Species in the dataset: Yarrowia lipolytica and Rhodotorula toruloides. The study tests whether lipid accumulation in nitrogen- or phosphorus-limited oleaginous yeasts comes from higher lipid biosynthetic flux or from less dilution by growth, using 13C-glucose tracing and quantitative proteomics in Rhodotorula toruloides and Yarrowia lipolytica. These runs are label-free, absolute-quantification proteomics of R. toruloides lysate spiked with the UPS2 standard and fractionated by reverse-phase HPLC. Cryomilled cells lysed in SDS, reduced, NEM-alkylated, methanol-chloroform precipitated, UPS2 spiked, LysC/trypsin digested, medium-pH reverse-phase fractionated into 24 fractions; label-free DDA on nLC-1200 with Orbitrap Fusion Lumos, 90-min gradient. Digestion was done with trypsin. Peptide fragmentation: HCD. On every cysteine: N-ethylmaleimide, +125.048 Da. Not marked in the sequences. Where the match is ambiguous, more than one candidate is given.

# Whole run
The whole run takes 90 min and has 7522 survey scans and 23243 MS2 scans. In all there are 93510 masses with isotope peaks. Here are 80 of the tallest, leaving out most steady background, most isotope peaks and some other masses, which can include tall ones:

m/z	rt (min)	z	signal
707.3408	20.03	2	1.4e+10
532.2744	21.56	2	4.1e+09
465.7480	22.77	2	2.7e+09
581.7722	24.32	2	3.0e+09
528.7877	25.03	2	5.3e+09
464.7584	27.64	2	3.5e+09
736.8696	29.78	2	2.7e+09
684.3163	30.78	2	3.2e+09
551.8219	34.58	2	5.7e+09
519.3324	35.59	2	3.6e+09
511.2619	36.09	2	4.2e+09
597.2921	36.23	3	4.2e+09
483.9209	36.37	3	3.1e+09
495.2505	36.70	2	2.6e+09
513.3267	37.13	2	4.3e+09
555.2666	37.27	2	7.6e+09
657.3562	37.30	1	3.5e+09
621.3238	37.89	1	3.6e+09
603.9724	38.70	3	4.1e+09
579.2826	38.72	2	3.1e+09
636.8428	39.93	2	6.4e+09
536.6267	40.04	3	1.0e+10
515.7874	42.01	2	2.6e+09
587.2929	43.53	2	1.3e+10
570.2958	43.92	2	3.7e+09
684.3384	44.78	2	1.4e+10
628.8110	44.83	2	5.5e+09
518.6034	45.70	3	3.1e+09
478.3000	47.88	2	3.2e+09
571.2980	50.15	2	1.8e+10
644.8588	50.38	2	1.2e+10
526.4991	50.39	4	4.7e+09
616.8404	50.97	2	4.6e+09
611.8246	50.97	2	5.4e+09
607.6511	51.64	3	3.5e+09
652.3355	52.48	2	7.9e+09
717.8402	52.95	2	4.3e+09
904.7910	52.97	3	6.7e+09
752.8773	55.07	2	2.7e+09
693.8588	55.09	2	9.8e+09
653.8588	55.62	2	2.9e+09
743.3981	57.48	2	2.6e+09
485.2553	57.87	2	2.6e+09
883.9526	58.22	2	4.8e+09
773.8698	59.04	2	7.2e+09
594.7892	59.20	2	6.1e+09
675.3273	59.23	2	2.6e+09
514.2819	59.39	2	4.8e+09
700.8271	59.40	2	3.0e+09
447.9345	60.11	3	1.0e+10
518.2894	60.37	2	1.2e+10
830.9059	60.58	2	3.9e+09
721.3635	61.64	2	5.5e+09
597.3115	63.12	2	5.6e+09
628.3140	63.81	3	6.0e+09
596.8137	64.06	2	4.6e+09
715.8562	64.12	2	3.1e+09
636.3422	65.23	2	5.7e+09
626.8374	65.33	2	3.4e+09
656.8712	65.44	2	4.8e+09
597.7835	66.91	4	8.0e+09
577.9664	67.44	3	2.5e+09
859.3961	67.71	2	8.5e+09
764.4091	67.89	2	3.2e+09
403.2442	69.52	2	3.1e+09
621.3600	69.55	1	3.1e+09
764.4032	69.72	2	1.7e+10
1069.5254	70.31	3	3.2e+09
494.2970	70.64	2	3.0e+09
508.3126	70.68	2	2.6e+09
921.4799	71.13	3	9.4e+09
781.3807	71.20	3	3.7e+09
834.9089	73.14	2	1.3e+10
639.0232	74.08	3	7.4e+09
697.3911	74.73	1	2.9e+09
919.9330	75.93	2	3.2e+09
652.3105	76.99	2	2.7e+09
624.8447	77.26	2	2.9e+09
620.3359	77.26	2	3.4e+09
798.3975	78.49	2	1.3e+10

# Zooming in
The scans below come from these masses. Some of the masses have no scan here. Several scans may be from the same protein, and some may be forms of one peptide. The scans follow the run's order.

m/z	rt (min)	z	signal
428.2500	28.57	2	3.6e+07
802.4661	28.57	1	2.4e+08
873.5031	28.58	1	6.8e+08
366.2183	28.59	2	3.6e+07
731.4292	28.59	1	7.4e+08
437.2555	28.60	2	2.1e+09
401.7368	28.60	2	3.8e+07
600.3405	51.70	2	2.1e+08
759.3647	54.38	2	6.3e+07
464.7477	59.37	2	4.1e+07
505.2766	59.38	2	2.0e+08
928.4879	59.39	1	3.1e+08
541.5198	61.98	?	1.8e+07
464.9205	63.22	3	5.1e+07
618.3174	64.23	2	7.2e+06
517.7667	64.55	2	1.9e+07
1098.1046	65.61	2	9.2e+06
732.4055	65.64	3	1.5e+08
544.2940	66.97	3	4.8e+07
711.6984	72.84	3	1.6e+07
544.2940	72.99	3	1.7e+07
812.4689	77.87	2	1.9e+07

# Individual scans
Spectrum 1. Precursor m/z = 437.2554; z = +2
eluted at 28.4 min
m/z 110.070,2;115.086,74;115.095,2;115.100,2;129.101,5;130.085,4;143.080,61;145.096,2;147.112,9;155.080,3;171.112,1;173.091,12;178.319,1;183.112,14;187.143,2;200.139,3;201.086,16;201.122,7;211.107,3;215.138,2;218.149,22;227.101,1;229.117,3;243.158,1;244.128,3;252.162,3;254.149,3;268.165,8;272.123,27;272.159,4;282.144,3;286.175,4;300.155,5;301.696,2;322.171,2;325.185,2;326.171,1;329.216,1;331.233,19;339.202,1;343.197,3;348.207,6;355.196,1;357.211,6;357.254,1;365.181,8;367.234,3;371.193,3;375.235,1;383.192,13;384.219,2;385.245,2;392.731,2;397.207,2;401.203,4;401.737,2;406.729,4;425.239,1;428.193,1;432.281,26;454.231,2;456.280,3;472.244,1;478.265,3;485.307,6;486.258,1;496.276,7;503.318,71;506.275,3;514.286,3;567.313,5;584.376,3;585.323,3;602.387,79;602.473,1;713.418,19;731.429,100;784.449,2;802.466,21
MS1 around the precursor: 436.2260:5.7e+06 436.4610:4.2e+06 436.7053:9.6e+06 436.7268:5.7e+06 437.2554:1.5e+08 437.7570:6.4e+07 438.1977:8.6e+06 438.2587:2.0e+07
What each peak is:
mz,ion
147.112,y(1)
218.149,y(2)
331.233,y(3)
432.281,y(4)
503.318,y(5)
252.162,y(5) 2+
602.387,y(6)
301.696,y(6) 2+
731.429,y(7)
802.466,y(8)
401.737,y(8) 2+
143.080,b(2)
272.123,b(3)
371.193,b(4)
129.101,y(1)-H2O
130.085,y(1)-NH3
200.139,y(2)-H2O
201.122,y(2)-NH3
485.307,y(5)-H2O
243.158,y(5)-H2O 2+
584.376,y(6)-H2O
713.418,y(7)-H2O
357.211,y(7)-H2O 2+
784.449,y(8)-H2O
392.731,y(8)-H2O 2+
115.086,a(2)
244.128,a(3)
343.197,a(4)
145.096,int(AT-CO)
155.080,int(AT-H2O)
171.112,int(VA)
173.091,int(AT)
187.143,int(TL-CO)
201.086,int(AE)
211.107,int(EV-H2O)
215.138,int(TL)
229.117,int(EV)
254.149,int(VAT-H2O)
268.165,int(ATL-H2O)
272.159,int(VAT)
282.144,int(AEV-H2O)
286.175,int(ATL)
300.155,int(AEV)
385.245,int(VATL)
401.203,int(EVAT)
Rank 1: AAEVATLAK
Posterior probability: 0.99
Protein: 5-methyltetrahydropteroyltriglutamate--homocysteine S-methyltransferase (AAT19DRAFT_9825, A0A2T0A131)

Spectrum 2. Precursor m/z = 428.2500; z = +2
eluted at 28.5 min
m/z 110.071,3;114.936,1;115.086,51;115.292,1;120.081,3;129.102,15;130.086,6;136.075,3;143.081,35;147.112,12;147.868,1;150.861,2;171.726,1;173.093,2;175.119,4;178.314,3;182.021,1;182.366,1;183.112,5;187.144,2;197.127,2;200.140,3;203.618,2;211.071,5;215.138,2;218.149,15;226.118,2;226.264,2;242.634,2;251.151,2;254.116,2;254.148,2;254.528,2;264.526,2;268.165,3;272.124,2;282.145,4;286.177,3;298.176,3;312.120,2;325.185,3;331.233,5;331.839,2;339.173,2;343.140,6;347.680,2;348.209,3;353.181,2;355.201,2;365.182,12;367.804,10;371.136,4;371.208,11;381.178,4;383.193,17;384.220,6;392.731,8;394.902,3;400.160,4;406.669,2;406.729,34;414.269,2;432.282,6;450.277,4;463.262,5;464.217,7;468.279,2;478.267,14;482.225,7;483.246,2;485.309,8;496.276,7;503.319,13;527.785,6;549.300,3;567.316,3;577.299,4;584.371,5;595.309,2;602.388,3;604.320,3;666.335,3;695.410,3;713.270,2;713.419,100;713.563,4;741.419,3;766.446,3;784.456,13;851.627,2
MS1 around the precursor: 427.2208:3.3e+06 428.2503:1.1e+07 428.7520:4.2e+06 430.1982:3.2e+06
Relative to scan 1, this peptide measures about 18.01 Da lighter. The peaks in common include scan 1's b(2), y(1), y(2), y(3), y(4), y(5) and y(6). Shifted by that mass, divided by the ion's charge: scan 1's b(3) to 254.116, b(4) to 353.181, y(7) to 713.419, y(8) to 784.456, y(8) 2+ to 392.731.
What each peak is:
mz,ion
147.112,y(1)
218.149,y(2)
331.233,y(3)
432.282,y(4)
503.319,y(5)
602.388,y(6)
713.419,y(7)
784.456,y(8)
392.731,y(8) 2+
143.081,b(2)
254.116,b(3)
353.181,b(4)
129.102,y(1)-H2O
130.086,y(1)-NH3
200.140,y(2)-H2O
414.269,y(4)-H2O
485.309,y(5)-H2O
584.371,y(6)-H2O
695.410,y(7)-H2O
348.209,y(7)-H2O 2+
766.446,y(8)-H2O
384.220,y(8)-NH3 2+
115.086,a(2)
226.118,a(3)
325.185,a(4)
173.093,int(AT)
187.144,int(TL-CO)
197.127,int(TL-H2O)
215.138,int(TL)
268.165,int(ATL-H2O)
282.145,int(AE[Dehydrated]V)
286.177,int(ATL)
383.193,int(E[Dehydrated]VAT)
Rank 1: AAE[Dehydrated]VATLAK
Posterior probability: 0.80
Protein: 5-methyltetrahydropteroyltriglutamate--homocysteine S-methyltransferase (AAT19DRAFT_9825, A0A2T0A131), if the peptide is right

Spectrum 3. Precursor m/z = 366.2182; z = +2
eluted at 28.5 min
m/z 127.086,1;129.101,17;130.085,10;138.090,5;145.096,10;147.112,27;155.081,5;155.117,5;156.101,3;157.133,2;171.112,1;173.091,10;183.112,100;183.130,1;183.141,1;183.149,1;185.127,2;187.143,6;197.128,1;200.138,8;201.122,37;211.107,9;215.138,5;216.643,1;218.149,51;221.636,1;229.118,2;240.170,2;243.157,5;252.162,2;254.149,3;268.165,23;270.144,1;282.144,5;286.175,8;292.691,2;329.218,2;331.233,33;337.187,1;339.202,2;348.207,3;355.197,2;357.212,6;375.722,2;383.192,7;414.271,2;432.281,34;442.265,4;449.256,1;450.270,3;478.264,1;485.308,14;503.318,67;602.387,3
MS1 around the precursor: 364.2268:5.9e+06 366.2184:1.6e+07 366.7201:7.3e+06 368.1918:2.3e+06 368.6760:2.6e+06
Against scan 1, this peptide measures about 142.07 Da lighter. The two peak together, so the shorter may have broken off the longer in the ion source. The peaks in common include scan 1's y(1), y(2), y(3), y(4), y(5), y(5) 2+ and y(6). Shifted by that mass: scan 1's b(4) to 229.118 (b(2) here).
What each peak is:
mz,ion
147.112,y(1)
218.149,y(2)
331.233,y(3)
432.281,y(4)
216.643,y(4) 2+
503.318,y(5)
252.162,y(5) 2+
602.387,y(6)
229.118,b(2)
129.101,y(1)-H2O
130.085,y(1)-NH3
200.138,y(2)-H2O
414.271,y(4)-H2O
485.308,y(5)-H2O
243.157,y(5)-H2O 2+
292.691,y(6)-H2O 2+
211.107,b(2)-H2O
282.144,b(3)-H2O
383.192,b(4)-H2O
201.122,a(2)
357.212,precursor-H2O 2+
145.096,int(AT-CO)
155.081,int(AT-H2O)
157.133,int(LA-CO)
171.112,int(VA)
173.091,int(AT)
185.127,int(LA)
187.143,int(TL-CO)
197.128,int(TL-H2O)
215.138,int(TL)
268.165,int(ATL-H2O)
286.175,int(ATL)
Rank 1: EVATLAK
Posterior probability: 0.99
Protein: 5-methyltetrahydropteroyltriglutamate--homocysteine S-methyltransferase (AAT19DRAFT_9825, A0A2T0A131)

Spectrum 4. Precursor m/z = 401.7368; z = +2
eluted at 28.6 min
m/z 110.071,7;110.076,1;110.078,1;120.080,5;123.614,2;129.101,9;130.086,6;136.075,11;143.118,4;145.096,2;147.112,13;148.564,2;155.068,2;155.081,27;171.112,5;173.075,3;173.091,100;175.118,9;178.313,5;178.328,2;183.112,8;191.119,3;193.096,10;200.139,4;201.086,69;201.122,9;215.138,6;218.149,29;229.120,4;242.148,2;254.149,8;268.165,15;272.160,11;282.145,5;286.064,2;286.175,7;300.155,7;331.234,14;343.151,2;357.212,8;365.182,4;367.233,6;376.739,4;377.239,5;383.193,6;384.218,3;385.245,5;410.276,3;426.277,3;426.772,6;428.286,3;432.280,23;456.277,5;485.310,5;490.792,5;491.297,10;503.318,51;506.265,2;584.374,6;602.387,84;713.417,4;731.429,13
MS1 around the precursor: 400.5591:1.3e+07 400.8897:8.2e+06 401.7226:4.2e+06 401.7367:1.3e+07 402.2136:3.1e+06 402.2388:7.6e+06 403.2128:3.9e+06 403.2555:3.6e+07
Relative to scan 1, this peptide measures about 71.04 Da lighter. The two peak together, so the shorter may have broken off the longer in the ion source. The peaks in common include scan 1's y(1), y(2), y(3), y(4), y(5), y(6) and y(7). Shifted by that mass: scan 1's b(3) to 201.086 (b(2) here), b(4) to 300.155 (b(3) here).
What each peak is:
mz,ion
147.112,y(1)
218.149,y(2)
331.234,y(3)
432.280,y(4)
503.318,y(5)
602.387,y(6)
731.429,y(7)
201.086,b(2)
300.155,b(3)
129.101,y(1)-H2O
130.086,y(1)-NH3
200.139,y(2)-H2O
201.122,y(2)-NH3
485.310,y(5)-H2O
584.374,y(6)-H2O
713.417,y(7)-H2O
357.212,y(7)-H2O 2+
282.145,b(3)-H2O
173.091,a(2)
272.160,a(3)
143.118,int(VA-CO)
171.112,int(VA)
215.138,int(TL)
229.120,int(EV)
268.165,int(ATL-H2O)
286.175,int(ATL)
385.245,int(VATL)
Rank 1: AEVATLAK
Posterior probability: 0.99
Protein: 5-methyltetrahydropteroyltriglutamate--homocysteine S-methyltransferase (AAT19DRAFT_9825, A0A2T0A131)

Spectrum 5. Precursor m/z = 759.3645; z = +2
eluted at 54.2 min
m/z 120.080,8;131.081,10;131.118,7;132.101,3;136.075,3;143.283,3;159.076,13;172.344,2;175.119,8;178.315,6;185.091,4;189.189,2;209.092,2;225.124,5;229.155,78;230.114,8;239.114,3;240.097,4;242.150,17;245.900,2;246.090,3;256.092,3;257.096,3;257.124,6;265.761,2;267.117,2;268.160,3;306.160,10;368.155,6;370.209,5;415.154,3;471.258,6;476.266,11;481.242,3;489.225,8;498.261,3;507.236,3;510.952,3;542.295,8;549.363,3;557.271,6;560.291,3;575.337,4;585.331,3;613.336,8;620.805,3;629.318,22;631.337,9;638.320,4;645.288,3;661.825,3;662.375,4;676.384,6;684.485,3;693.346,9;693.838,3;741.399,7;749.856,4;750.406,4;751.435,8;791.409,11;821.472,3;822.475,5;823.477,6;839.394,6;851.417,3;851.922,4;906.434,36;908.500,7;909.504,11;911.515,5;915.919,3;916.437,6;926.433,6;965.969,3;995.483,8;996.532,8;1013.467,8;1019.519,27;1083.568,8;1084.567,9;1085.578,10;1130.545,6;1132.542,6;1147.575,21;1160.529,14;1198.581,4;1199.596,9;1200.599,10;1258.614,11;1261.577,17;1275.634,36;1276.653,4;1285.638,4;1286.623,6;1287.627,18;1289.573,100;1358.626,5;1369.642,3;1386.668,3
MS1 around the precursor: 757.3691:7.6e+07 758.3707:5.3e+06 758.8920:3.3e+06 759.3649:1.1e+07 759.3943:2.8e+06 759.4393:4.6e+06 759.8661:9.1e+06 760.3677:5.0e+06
What each peak is:
mz,ion
132.101,y(1)
229.155,y(2)
557.271,b(5)
839.394,b(8)
926.433,b(9)
1013.467,b(10)
507.236,b(10) 2+
1160.529,b(11)
1289.573,b(12)
645.288,b(12) 2+
1132.542,a(11)
1261.577,a(12)
120.080,F immonium
Rank 1: VGRDEPNASSFEPL
Posterior probability: 0.99
Protein: 5-methyltetrahydropteroyltriglutamate--homocysteine S-methyltransferase (AAT19DRAFT_9825, A0A2T0A131)

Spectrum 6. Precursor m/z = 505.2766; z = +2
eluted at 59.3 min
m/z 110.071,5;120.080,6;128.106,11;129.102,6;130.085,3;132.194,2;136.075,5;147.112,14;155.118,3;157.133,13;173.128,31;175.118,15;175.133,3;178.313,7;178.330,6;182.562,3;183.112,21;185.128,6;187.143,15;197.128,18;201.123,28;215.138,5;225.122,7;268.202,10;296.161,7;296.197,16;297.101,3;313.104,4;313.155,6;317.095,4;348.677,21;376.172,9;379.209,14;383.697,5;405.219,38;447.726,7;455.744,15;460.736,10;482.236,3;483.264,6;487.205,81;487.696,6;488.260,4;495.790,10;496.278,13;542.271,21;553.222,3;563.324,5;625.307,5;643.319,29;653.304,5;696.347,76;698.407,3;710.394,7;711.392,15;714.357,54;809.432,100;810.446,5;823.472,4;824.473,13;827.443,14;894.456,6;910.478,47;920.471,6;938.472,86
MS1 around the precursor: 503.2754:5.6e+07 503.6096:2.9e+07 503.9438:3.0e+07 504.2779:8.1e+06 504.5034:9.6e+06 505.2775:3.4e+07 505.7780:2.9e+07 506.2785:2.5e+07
What each peak is:
mz,ion
175.118,y(1)
379.209,y(3)
542.271,y(4)
625.307,y(5)
313.155,y(5) 2+
696.347,y(6)
348.677,y(6) 2+
809.432,y(7)
405.219,y(7) 2+
910.478,y(8)
455.744,y(8) 2+
201.123,b(2)
183.112,b(2)-H2O
296.197,b(3)-H2O
173.128,a(2)
496.278,precursor-H2O 2+
157.133,int(LA-CO)
185.128,int(LA)
187.143,int(TL-CO)
197.128,int(TL-H2O)
215.138,int(TL)
120.080,F immonium
136.075,Y immonium
Rank 1: VTLAT[Dehydrated]YFGR
Posterior probability: 0.50
Competing matches: VT[Dehydrated]LATYFGR (0.05)
Protein: 5-methyltetrahydropteroyltriglutamate--homocysteine S-methyltransferase (AAT19DRAFT_9825, A0A2T0A131), if the peptide is right

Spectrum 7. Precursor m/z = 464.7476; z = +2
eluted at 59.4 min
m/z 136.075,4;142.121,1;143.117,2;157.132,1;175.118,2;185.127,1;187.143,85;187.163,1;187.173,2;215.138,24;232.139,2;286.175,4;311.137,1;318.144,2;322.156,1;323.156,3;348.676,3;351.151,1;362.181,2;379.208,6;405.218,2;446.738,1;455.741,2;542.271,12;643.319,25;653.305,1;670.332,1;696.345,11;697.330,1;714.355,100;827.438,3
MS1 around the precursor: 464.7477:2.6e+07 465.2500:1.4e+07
What each peak is:
mz,ion
175.118,y(1)
232.139,y(2)
379.208,y(3)
542.271,y(4)
643.319,y(5)
714.355,y(6)
827.438,y(7)
215.138,b(2)
286.175,b(3)
362.181,y(3)-NH3
696.345,y(6)-H2O
697.330,y(6)-NH3
348.676,y(6)-H2O 2+
405.218,y(7)-H2O 2+
187.143,a(2)
455.741,precursor-H2O 2+
157.132,int(LA-CO)
185.127,int(LA)
311.137,int(YF)
136.075,Y immonium
Rank 1: TLATYFGR
Posterior probability: 0.99
Protein: 5-methyltetrahydropteroyltriglutamate--homocysteine S-methyltransferase (AAT19DRAFT_9825, A0A2T0A131)

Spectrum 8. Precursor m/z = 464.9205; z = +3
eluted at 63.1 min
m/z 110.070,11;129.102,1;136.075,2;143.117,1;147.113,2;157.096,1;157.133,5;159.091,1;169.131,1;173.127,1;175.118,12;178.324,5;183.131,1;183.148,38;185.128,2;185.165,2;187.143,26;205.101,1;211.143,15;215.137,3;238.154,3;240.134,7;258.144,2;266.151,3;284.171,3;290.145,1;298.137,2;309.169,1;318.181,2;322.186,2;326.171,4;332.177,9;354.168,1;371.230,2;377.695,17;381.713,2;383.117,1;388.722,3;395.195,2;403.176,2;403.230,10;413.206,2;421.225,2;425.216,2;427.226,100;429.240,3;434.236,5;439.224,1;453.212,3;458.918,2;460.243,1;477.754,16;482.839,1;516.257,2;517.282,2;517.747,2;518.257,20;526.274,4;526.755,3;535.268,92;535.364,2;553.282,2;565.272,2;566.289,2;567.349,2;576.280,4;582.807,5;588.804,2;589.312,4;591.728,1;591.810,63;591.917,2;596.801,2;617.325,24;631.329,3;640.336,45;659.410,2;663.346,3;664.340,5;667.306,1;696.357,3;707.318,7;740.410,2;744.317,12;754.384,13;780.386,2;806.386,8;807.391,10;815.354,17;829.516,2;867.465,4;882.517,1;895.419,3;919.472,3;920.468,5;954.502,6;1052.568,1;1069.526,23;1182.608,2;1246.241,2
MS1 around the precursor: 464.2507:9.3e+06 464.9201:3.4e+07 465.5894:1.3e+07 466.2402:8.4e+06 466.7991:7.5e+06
What each peak is:
mz,ion
175.118,y(1)
290.145,y(2)
403.230,y(3)
518.257,y(4)
617.325,y(5)
309.169,y(5) 2+
754.384,y(6)
377.695,y(6) 2+
867.465,y(7)
434.236,y(7) 2+
954.502,y(8)
477.754,y(8) 2+
1069.526,y(9)
535.268,y(9) 2+
1182.608,y(10)
591.810,y(10) 2+
640.336,y(11) 2+
427.226,y(11) 3+
211.143,b(2)
388.722,b(7) 2+
526.755,y(9)-NH3 2+
582.807,y(10)-H2O 2+
631.329,y(11)-H2O 2+
183.148,a(2)
458.918,precursor-H2O 3+
326.171,int(PID)
413.206,int(PIDS)
453.212,int(DSLH)
663.346,int(PIDSLH)
110.070,H immonium
Rank 1: LPIDSLHVDLDR
Posterior probability: 0.99
Protein: 5-methyltetrahydropteroyltriglutamate--homocysteine S-methyltransferase (AAT19DRAFT_9825, A0A2T0A131)
Likely also present: TLGSLIVMYEHK, charge 3, m/z 464.25; its peaks: y(1) 147.113, b(2) 215.137, y(2) 284.171, y(4) 576.280, y(5) 707.318, y(6) 806.386, y(7) 919.472

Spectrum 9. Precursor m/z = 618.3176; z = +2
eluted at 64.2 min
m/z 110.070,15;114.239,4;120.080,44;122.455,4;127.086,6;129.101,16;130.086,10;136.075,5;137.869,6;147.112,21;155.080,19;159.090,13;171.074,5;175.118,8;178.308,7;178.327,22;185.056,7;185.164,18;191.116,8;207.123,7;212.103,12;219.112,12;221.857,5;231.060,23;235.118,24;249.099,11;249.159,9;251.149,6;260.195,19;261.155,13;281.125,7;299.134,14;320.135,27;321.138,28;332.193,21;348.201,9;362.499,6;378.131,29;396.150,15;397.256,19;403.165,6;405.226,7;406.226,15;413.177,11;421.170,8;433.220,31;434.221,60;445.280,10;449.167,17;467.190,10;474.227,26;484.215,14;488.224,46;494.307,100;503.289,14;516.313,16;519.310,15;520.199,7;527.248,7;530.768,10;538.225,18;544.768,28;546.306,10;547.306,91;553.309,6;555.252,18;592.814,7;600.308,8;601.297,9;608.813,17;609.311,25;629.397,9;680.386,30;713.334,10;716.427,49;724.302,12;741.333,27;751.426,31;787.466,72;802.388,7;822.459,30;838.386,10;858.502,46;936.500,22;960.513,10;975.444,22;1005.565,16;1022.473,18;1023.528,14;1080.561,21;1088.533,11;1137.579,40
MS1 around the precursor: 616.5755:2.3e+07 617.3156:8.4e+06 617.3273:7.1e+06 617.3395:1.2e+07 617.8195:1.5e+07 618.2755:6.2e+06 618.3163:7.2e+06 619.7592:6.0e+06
What each peak is:
mz,ion
147.112,y(1)
261.155,y(2)
332.193,y(3)
445.280,y(4)
516.313,y(5)
629.397,y(6)
716.427,y(7)
787.466,y(8)
858.502,y(9)
1005.565,y(10)
503.289,y(10) 2+
231.060,b(2)
378.131,b(3)
449.167,b(4)
520.199,b(5)
129.101,y(1)-H2O
130.086,y(1)-NH3
421.170,a(4)
609.311,precursor-H2O 2+
120.080,F immonium
Rank 1: N[Deamidated]DFAASLAIANK
Posterior probability: 0.98
Protein: 5-methyltetrahydropteroyltriglutamate--homocysteine S-methyltransferase (AAT19DRAFT_9825, A0A2T0A131)

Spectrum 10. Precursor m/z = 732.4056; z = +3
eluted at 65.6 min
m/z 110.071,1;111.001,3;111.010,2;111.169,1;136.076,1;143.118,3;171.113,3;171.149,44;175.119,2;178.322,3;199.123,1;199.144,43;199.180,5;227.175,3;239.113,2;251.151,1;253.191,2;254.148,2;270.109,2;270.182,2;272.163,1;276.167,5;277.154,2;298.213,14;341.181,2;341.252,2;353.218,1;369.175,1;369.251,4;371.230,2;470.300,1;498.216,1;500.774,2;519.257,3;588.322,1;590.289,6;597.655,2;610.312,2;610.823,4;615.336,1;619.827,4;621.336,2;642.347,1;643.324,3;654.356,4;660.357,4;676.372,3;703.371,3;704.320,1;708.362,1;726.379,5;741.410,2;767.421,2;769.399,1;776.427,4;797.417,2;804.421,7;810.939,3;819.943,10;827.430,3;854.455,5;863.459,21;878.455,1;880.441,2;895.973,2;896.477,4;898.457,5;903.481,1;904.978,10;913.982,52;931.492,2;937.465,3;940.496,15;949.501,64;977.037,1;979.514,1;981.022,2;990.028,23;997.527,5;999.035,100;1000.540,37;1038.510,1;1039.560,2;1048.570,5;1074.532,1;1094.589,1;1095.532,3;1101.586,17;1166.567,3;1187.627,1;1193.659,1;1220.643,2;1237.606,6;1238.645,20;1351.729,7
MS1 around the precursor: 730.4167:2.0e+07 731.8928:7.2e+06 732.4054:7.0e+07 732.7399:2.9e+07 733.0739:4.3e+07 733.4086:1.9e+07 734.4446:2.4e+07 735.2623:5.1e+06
What each peak is:
mz,ion
175.119,y(1)
276.167,y(2)
519.257,y(4)
590.289,y(5)
703.371,y(6)
804.421,y(7)
903.481,y(8)
1000.540,y(9)
500.774,y(9) 2+
1101.586,y(10)
1238.645,y(11)
619.827,y(11) 2+
1351.729,y(12)
676.372,y(12) 2+
776.427,y(14) 2+
819.943,y(15) 2+
863.459,y(16) 2+
913.982,y(17) 2+
949.501,y(18) 2+
999.035,y(19) 2+
1048.570,y(20) 2+
199.144,b(2)
298.213,b(3)
369.251,b(4)
470.300,b(5)
1220.643,y(11)-H2O
610.823,y(11)-H2O 2+
767.421,y(14)-H2O 2+
810.939,y(15)-H2O 2+
854.455,y(16)-H2O 2+
904.978,y(17)-H2O 2+
940.496,y(18)-H2O 2+
990.028,y(19)-H2O 2+
1039.560,y(20)-H2O 2+
171.149,a(2)
341.252,a(4)
143.118,int(VA-CO)
171.113,int(VA)
199.180,int(LL-CO)
227.175,int(LL)
239.113,int(HT)
251.151,int(LH)
270.182,int(VVA)
371.230,int(VVAT)
110.071,H immonium
Rank 1: VVVATSSSLLHTPVTLANETR
Posterior probability: 0.99
Protein: 5-methyltetrahydropteroyltriglutamate--homocysteine S-methyltransferase (AAT19DRAFT_9825, A0A2T0A131)

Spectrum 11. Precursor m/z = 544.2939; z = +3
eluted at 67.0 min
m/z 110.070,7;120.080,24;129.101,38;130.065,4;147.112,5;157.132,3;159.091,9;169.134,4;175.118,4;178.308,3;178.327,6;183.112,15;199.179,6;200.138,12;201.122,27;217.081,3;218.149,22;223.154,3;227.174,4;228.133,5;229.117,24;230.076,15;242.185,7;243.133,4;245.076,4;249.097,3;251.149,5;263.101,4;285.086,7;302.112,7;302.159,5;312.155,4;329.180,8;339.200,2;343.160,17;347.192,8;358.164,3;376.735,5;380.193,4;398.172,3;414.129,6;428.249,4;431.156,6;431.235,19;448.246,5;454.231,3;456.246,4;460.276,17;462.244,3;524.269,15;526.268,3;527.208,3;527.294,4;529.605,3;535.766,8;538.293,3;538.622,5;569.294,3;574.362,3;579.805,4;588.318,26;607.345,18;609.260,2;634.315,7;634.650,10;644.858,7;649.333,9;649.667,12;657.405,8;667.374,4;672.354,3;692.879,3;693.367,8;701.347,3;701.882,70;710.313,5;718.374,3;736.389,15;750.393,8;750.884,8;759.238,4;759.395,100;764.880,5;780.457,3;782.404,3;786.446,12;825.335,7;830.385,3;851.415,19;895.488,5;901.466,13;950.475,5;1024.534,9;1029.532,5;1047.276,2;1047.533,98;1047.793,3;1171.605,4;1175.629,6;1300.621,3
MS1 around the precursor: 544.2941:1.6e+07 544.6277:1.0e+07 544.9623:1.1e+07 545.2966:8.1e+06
What each peak is:
mz,ion
147.112,y(1)
218.149,y(2)
347.192,y(3)
460.276,y(4)
607.345,y(5)
736.389,y(6)
851.415,y(7)
950.475,y(8)
1047.533,y(9)
524.269,y(9) 2+
1175.629,y(10)
588.318,y(10) 2+
644.858,y(11) 2+
701.882,y(12) 2+
759.395,y(13) 2+
229.117,b(2)
343.160,b(3)
456.246,b(4)
780.457,b(7)
895.488,b(8)
448.246,b(8) 2+
1024.534,b(9)
1171.605,b(10)
129.101,y(1)-H2O
200.138,y(2)-H2O
329.180,y(3)-H2O
718.374,y(6)-H2O
1029.532,y(9)-H2O
579.805,y(10)-NH3 2+
692.879,y(12)-H2O 2+
693.367,y(12)-NH3 2+
750.393,y(13)-H2O 2+
750.884,y(13)-NH3 2+
201.122,a(2)
428.249,a(4)
538.293,precursor-H2O 3+
538.622,precursor-NH3 3+
217.081,int(DE-CO)
228.133,int(NL)
230.076,int(N[Deamidated]N)
242.185,int(LK)
243.133,int(LE)
245.076,int(DE)
312.155,int(PVD)
701.347,int(PVDEFL)
120.080,F immonium
Rank 1: LN[Deamidated]NLKPVDEFLEAK
Posterior probability: 0.98
Protein: 5-methyltetrahydropteroyltriglutamate--homocysteine S-methyltransferase (AAT19DRAFT_9825, A0A2T0A131)

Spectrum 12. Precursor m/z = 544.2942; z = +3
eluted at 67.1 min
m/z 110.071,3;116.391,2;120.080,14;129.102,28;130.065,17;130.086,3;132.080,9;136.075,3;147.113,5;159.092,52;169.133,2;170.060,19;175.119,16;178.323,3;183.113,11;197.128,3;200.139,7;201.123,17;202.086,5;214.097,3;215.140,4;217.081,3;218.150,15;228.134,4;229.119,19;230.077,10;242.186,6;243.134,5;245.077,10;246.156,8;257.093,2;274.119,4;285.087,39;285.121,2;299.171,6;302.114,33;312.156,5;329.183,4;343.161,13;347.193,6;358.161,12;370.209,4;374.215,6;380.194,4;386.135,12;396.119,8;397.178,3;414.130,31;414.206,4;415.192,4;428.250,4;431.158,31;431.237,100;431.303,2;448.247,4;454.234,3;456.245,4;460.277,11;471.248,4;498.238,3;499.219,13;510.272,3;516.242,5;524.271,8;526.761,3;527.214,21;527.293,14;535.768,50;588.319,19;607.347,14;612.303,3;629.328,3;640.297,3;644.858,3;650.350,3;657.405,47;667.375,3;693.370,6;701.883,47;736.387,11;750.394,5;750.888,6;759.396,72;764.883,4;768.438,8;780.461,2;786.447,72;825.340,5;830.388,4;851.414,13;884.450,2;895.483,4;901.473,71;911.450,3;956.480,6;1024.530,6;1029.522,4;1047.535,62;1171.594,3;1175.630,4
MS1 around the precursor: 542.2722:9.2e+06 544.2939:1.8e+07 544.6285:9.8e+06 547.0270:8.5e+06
The same precursor as scan 11 and at about the same time. Recurring here: scan 11's y(7), y(9), y(9) 2+, y(10), y(10) 2+, y(11) 2+, y(12) 2+ and y(13) 2+.
What each peak is:
mz,ion
147.113,y(1)
218.150,y(2)
347.193,y(3)
460.277,y(4)
607.347,y(5)
736.387,y(6)
851.414,y(7)
1047.535,y(9)
524.271,y(9) 2+
1175.630,y(10)
588.319,y(10) 2+
644.858,y(11) 2+
701.883,y(12) 2+
759.396,y(13) 2+
229.119,b(2)
343.161,b(3)
456.245,b(4)
780.461,b(7)
895.483,b(8)
448.247,b(8) 2+
1024.530,b(9)
1171.594,b(10)
129.102,y(1)-H2O
130.086,y(1)-NH3
200.139,y(2)-H2O
329.183,y(3)-H2O
1029.522,y(9)-H2O
693.370,y(12)-NH3 2+
750.394,y(13)-H2O 2+
750.888,y(13)-NH3 2+
201.123,a(2)
428.250,a(4)
312.156,int(PVD)
120.080,F immonium
Rank 1: LN[Deamidated]NLKPVDEFLEAK
Posterior probability: 0.98
Protein: 5-methyltetrahydropteroyltriglutamate--homocysteine S-methyltransferase (AAT19DRAFT_9825, A0A2T0A131)

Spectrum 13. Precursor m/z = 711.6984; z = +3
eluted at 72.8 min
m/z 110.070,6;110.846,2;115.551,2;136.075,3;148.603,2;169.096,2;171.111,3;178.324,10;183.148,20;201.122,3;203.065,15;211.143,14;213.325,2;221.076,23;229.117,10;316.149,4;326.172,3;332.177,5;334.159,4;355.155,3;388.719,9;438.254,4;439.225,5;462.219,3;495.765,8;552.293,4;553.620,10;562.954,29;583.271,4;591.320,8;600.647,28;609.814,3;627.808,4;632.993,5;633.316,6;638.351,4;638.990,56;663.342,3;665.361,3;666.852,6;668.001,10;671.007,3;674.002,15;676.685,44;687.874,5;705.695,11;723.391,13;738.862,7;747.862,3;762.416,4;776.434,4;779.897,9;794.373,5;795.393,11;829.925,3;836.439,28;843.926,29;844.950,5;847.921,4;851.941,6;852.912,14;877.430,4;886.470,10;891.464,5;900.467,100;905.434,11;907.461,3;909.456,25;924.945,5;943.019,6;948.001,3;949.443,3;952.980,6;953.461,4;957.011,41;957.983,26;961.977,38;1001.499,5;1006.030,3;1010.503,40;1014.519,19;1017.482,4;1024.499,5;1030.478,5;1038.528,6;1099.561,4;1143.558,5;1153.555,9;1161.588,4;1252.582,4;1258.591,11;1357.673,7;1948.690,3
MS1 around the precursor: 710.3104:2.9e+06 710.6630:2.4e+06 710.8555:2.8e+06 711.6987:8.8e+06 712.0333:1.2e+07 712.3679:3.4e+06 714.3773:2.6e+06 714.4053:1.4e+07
Compared with scan 8, this peptide measures about 740.33 Da heavier. Recurring here: that scan's b(2) and b(7) 2+. Moved by the same mass, divided by the ion's charge: that scan's y(2) to 1030.478 (y(9) here), y(3) to 1143.558 (y(10) here), y(4) to 1258.591 (y(11) here), y(5) to 1357.673 (y(12) here), y(6) 2+ to 747.862 (y(13) 2+ here).
What each peak is:
mz,ion
221.076,y(2)
334.159,y(3)
462.219,y(4)
1030.478,y(9)
1143.558,y(10)
1258.591,y(11)
1357.673,y(12)
747.862,y(13) 2+
847.921,y(15) 2+
905.434,y(16) 2+
961.977,y(17) 2+
1010.503,y(18) 2+
674.002,y(18) 3+
211.143,b(2)
776.434,b(7)
388.719,b(7) 2+
438.254,b(8) 2+
495.765,b(9) 2+
687.874,b(12) 2+
723.391,b(13) 2+
836.439,b(15) 2+
900.467,b(16) 2+
957.011,b(17) 2+
1014.519,b(18) 2+
203.065,y(2)-H2O
316.149,y(3)-H2O
738.862,y(13)-H2O 2+
795.393,y(14)-H2O 2+
952.980,y(17)-H2O 2+
953.461,y(17)-NH3 2+
1001.499,y(18)-H2O 2+
891.464,b(16)-H2O 2+
948.001,b(17)-H2O 2+
183.148,a(2)
705.695,precursor-H2O 3+
169.096,int(AP)
201.122,int(SL)
229.117,int(ID)
326.172,int(PID)
583.271,int(PEQLD)
663.342,int(PIDSLH)
110.070,H immonium
Rank 1: LPIDSLHVDLDRAPEQLDS
Posterior probability: 0.99
Protein: 5-methyltetrahydropteroyltriglutamate--homocysteine S-methyltransferase (AAT19DRAFT_9825, A0A2T0A131)

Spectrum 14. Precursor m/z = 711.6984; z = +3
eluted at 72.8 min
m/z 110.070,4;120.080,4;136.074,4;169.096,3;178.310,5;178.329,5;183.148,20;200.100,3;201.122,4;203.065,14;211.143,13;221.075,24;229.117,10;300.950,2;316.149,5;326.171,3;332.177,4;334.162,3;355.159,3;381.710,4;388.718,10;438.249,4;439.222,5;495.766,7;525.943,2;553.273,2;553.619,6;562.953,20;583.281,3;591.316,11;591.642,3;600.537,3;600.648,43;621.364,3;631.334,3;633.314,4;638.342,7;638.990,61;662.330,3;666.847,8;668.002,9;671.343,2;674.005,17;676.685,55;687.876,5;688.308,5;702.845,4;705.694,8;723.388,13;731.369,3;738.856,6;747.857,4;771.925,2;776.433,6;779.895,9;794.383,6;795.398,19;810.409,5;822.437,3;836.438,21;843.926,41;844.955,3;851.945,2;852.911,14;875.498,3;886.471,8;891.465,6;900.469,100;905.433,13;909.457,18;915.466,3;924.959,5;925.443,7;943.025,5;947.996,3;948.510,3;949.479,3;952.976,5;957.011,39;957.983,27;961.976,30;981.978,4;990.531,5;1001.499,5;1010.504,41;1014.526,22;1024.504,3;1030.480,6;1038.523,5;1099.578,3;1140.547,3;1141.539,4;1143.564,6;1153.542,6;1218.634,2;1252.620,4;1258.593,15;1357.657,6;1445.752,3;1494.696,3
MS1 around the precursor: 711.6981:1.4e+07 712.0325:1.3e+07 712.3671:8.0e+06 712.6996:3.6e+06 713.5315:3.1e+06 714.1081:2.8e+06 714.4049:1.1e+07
The same precursor as scan 13 and at about the same time. The peaks in common include that scan's y(10), y(11), y(12), y(13) 2+, y(16) 2+, y(17) 2+, y(18) 2+ and y(18) 3+.
What each peak is:
mz,ion
221.075,y(2)
334.162,y(3)
688.308,y(6)
915.466,y(8)
1030.480,y(9)
1143.564,y(10)
1258.593,y(11)
1357.657,y(12)
1494.696,y(13)
747.857,y(13) 2+
905.433,y(16) 2+
961.976,y(17) 2+
1010.504,y(18) 2+
674.005,y(18) 3+
211.143,b(2)
776.433,b(7)
388.718,b(7) 2+
875.498,b(8)
438.249,b(8) 2+
990.531,b(9)
495.766,b(9) 2+
1218.634,b(11)
687.876,b(12) 2+
1445.752,b(13)
723.388,b(13) 2+
771.925,b(14) 2+
836.438,b(15) 2+
900.469,b(16) 2+
957.011,b(17) 2+
1014.526,b(18) 2+
203.065,y(2)-H2O
316.149,y(3)-H2O
738.856,y(13)-H2O 2+
795.398,y(14)-H2O 2+
952.976,y(17)-H2O 2+
1001.499,y(18)-H2O 2+
621.364,b(6)-H2O
891.465,b(16)-H2O 2+
947.996,b(17)-H2O 2+
948.510,b(17)-NH3 2+
183.148,a(2)
705.694,precursor-H2O 3+
169.096,int(AP)
201.122,int(SL)
229.117,int(ID)
326.171,int(PID)
355.159,int(PEQ)
110.070,H immonium
Rank 1: LPIDSLHVDLDRAPEQLDS
Posterior probability: 0.99
Protein: 5-methyltetrahydropteroyltriglutamate--homocysteine S-methyltransferase (AAT19DRAFT_9825, A0A2T0A131)

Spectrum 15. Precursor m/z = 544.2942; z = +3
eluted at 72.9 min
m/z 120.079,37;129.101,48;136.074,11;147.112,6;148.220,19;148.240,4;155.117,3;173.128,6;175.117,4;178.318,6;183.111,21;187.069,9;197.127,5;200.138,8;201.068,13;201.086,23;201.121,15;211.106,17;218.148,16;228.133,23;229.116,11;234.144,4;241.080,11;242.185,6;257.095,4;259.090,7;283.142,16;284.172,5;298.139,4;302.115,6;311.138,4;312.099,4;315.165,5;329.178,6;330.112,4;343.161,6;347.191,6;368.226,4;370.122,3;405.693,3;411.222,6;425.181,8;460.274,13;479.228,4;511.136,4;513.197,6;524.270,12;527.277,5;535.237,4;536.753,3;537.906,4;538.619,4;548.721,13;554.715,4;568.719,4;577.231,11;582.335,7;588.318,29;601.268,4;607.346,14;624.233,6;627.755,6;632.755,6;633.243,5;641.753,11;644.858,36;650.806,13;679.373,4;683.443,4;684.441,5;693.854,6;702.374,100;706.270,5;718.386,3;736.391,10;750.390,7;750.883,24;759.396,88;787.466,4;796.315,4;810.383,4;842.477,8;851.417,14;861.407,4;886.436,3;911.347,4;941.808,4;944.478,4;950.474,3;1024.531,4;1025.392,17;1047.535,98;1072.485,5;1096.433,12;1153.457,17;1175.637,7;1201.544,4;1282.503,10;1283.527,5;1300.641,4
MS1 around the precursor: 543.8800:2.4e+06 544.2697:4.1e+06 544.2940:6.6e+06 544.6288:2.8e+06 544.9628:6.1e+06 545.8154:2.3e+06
The same precursor as scan 12, but 6 min later. A modification may sit on another residue here, which would move the fragments between the two sites. The peaks in common include that scan's y(6), y(7), y(9), y(9) 2+, y(10), y(10) 2+, y(11) 2+ and y(13) 2+.
What each peak is:
mz,ion
147.112,y(1)
218.148,y(2)
347.191,y(3)
460.274,y(4)
607.346,y(5)
736.391,y(6)
851.417,y(7)
950.474,y(8)
1047.535,y(9)
524.270,y(9) 2+
1175.637,y(10)
588.318,y(10) 2+
644.858,y(11) 2+
702.374,y(12) 2+
759.396,y(13) 2+
228.133,b(2)
343.161,b(3)
1024.531,b(9)
129.101,y(1)-H2O
201.121,y(2)-NH3
329.178,y(3)-H2O
718.386,y(6)-H2O
693.854,y(12)-NH3 2+
750.390,y(13)-H2O 2+
750.883,y(13)-NH3 2+
211.106,b(2)-NH3
200.138,a(2)
315.165,a(3)
538.619,precursor-NH3 3+
197.127,int(PV)
201.086,int(EA)
229.116,int(N[Deamidated]L)
242.185,int(LK)
120.079,F immonium
Rank 1: LNN[Deamidated]LKPVDEFLEAK
Posterior probability: 0.99
Protein: 5-methyltetrahydropteroyltriglutamate--homocysteine S-methyltransferase (AAT19DRAFT_9825, A0A2T0A131)

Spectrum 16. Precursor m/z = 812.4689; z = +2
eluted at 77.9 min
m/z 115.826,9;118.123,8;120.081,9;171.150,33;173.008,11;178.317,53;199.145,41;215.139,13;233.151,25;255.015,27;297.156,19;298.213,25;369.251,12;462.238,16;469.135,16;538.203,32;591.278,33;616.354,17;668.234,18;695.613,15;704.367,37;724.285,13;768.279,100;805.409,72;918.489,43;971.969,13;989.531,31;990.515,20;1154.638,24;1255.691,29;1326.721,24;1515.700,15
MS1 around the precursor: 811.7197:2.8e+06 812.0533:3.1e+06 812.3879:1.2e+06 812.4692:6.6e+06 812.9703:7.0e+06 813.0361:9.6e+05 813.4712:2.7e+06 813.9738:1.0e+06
Relative to scan 10, this peptide measures about 571.27 Da lighter. Recurring here: scan 10's b(2), b(3) and b(4). Shifted by that mass: that scan's y(7) to 233.151 (y(2) here).
What each peak is:
mz,ion
233.151,y(2)
1154.638,y(11)
1255.691,y(12)
1326.721,y(13)
199.145,b(2)
298.213,b(3)
369.251,b(4)
215.139,y(2)-H2O
171.150,a(2)
Rank 1: VVVATSSSLLHTPVTL
Posterior probability: 0.90
Protein: 5-methyltetrahydropteroyltriglutamate--homocysteine S-methyltransferase (AAT19DRAFT_9825, A0A2T0A131)

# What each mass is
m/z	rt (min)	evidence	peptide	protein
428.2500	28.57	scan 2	AAE[Dehydrated]VATLAK (uncertain)	5-methyltetrahydropteroyltriglutamate--homocysteine S-methyltransferase (A0A2T0A131), if the peptide is right
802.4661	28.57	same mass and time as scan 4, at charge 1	AEVATLAK	5-methyltetrahydropteroyltriglutamate--homocysteine S-methyltransferase (A0A2T0A131)
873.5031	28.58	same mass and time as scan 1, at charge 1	AAEVATLAK	5-methyltetrahydropteroyltriglutamate--homocysteine S-methyltransferase (A0A2T0A131)
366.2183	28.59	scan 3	EVATLAK	5-methyltetrahydropteroyltriglutamate--homocysteine S-methyltransferase (A0A2T0A131)
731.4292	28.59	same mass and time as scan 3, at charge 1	EVATLAK	5-methyltetrahydropteroyltriglutamate--homocysteine S-methyltransferase (A0A2T0A131)
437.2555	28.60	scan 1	AAEVATLAK	5-methyltetrahydropteroyltriglutamate--homocysteine S-methyltransferase (A0A2T0A131)
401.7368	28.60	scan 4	AEVATLAK	5-methyltetrahydropteroyltriglutamate--homocysteine S-methyltransferase (A0A2T0A131)
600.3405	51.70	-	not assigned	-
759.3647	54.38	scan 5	VGRDEPNASSFEPL	5-methyltetrahydropteroyltriglutamate--homocysteine S-methyltransferase (A0A2T0A131)
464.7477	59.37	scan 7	TLATYFGR	5-methyltetrahydropteroyltriglutamate--homocysteine S-methyltransferase (A0A2T0A131)
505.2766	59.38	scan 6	VTLAT[Dehydrated]YFGR (uncertain)	5-methyltetrahydropteroyltriglutamate--homocysteine S-methyltransferase (A0A2T0A131), if the peptide is right
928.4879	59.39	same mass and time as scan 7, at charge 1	TLATYFGR	5-methyltetrahydropteroyltriglutamate--homocysteine S-methyltransferase (A0A2T0A131)
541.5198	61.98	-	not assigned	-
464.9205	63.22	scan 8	LPIDSLHVDLDR	5-methyltetrahydropteroyltriglutamate--homocysteine S-methyltransferase (A0A2T0A131)
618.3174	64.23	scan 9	N[Deamidated]DFAASLAIANK	5-methyltetrahydropteroyltriglutamate--homocysteine S-methyltransferase (A0A2T0A131)
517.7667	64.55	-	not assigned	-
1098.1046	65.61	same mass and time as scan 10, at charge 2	VVVATSSSLLHTPVTLANETR	5-methyltetrahydropteroyltriglutamate--homocysteine S-methyltransferase (A0A2T0A131)
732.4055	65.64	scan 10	VVVATSSSLLHTPVTLANETR	5-methyltetrahydropteroyltriglutamate--homocysteine S-methyltransferase (A0A2T0A131)
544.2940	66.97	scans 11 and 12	LN[Deamidated]NLKPVDEFLEAK	5-methyltetrahydropteroyltriglutamate--homocysteine S-methyltransferase (A0A2T0A131)
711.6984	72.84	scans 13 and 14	LPIDSLHVDLDRAPEQLDS	5-methyltetrahydropteroyltriglutamate--homocysteine S-methyltransferase (A0A2T0A131)
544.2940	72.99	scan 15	LNN[Deamidated]LKPVDEFLEAK	5-methyltetrahydropteroyltriglutamate--homocysteine S-methyltransferase (A0A2T0A131)
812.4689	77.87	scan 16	VVVATSSSLLHTPVTL	5-methyltetrahydropteroyltriglutamate--homocysteine S-methyltransferase (A0A2T0A131)

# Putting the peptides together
- Scans 1, 3, 4, 5, 7, 8, 9, 10, 11, 12, 13, 14, 15 and 16: 11 peptides of 5-methyltetrahydropteroyltriglutamate--homocysteine S-methyltransferase (AAT19DRAFT_9825, A0A2T0A131). These scans cover residues 136-149, 171-184, 245-252, 263-281, 306-317, 327-347 and 363-371 of its 767 residues. Scans 2 and 6 may belong here too.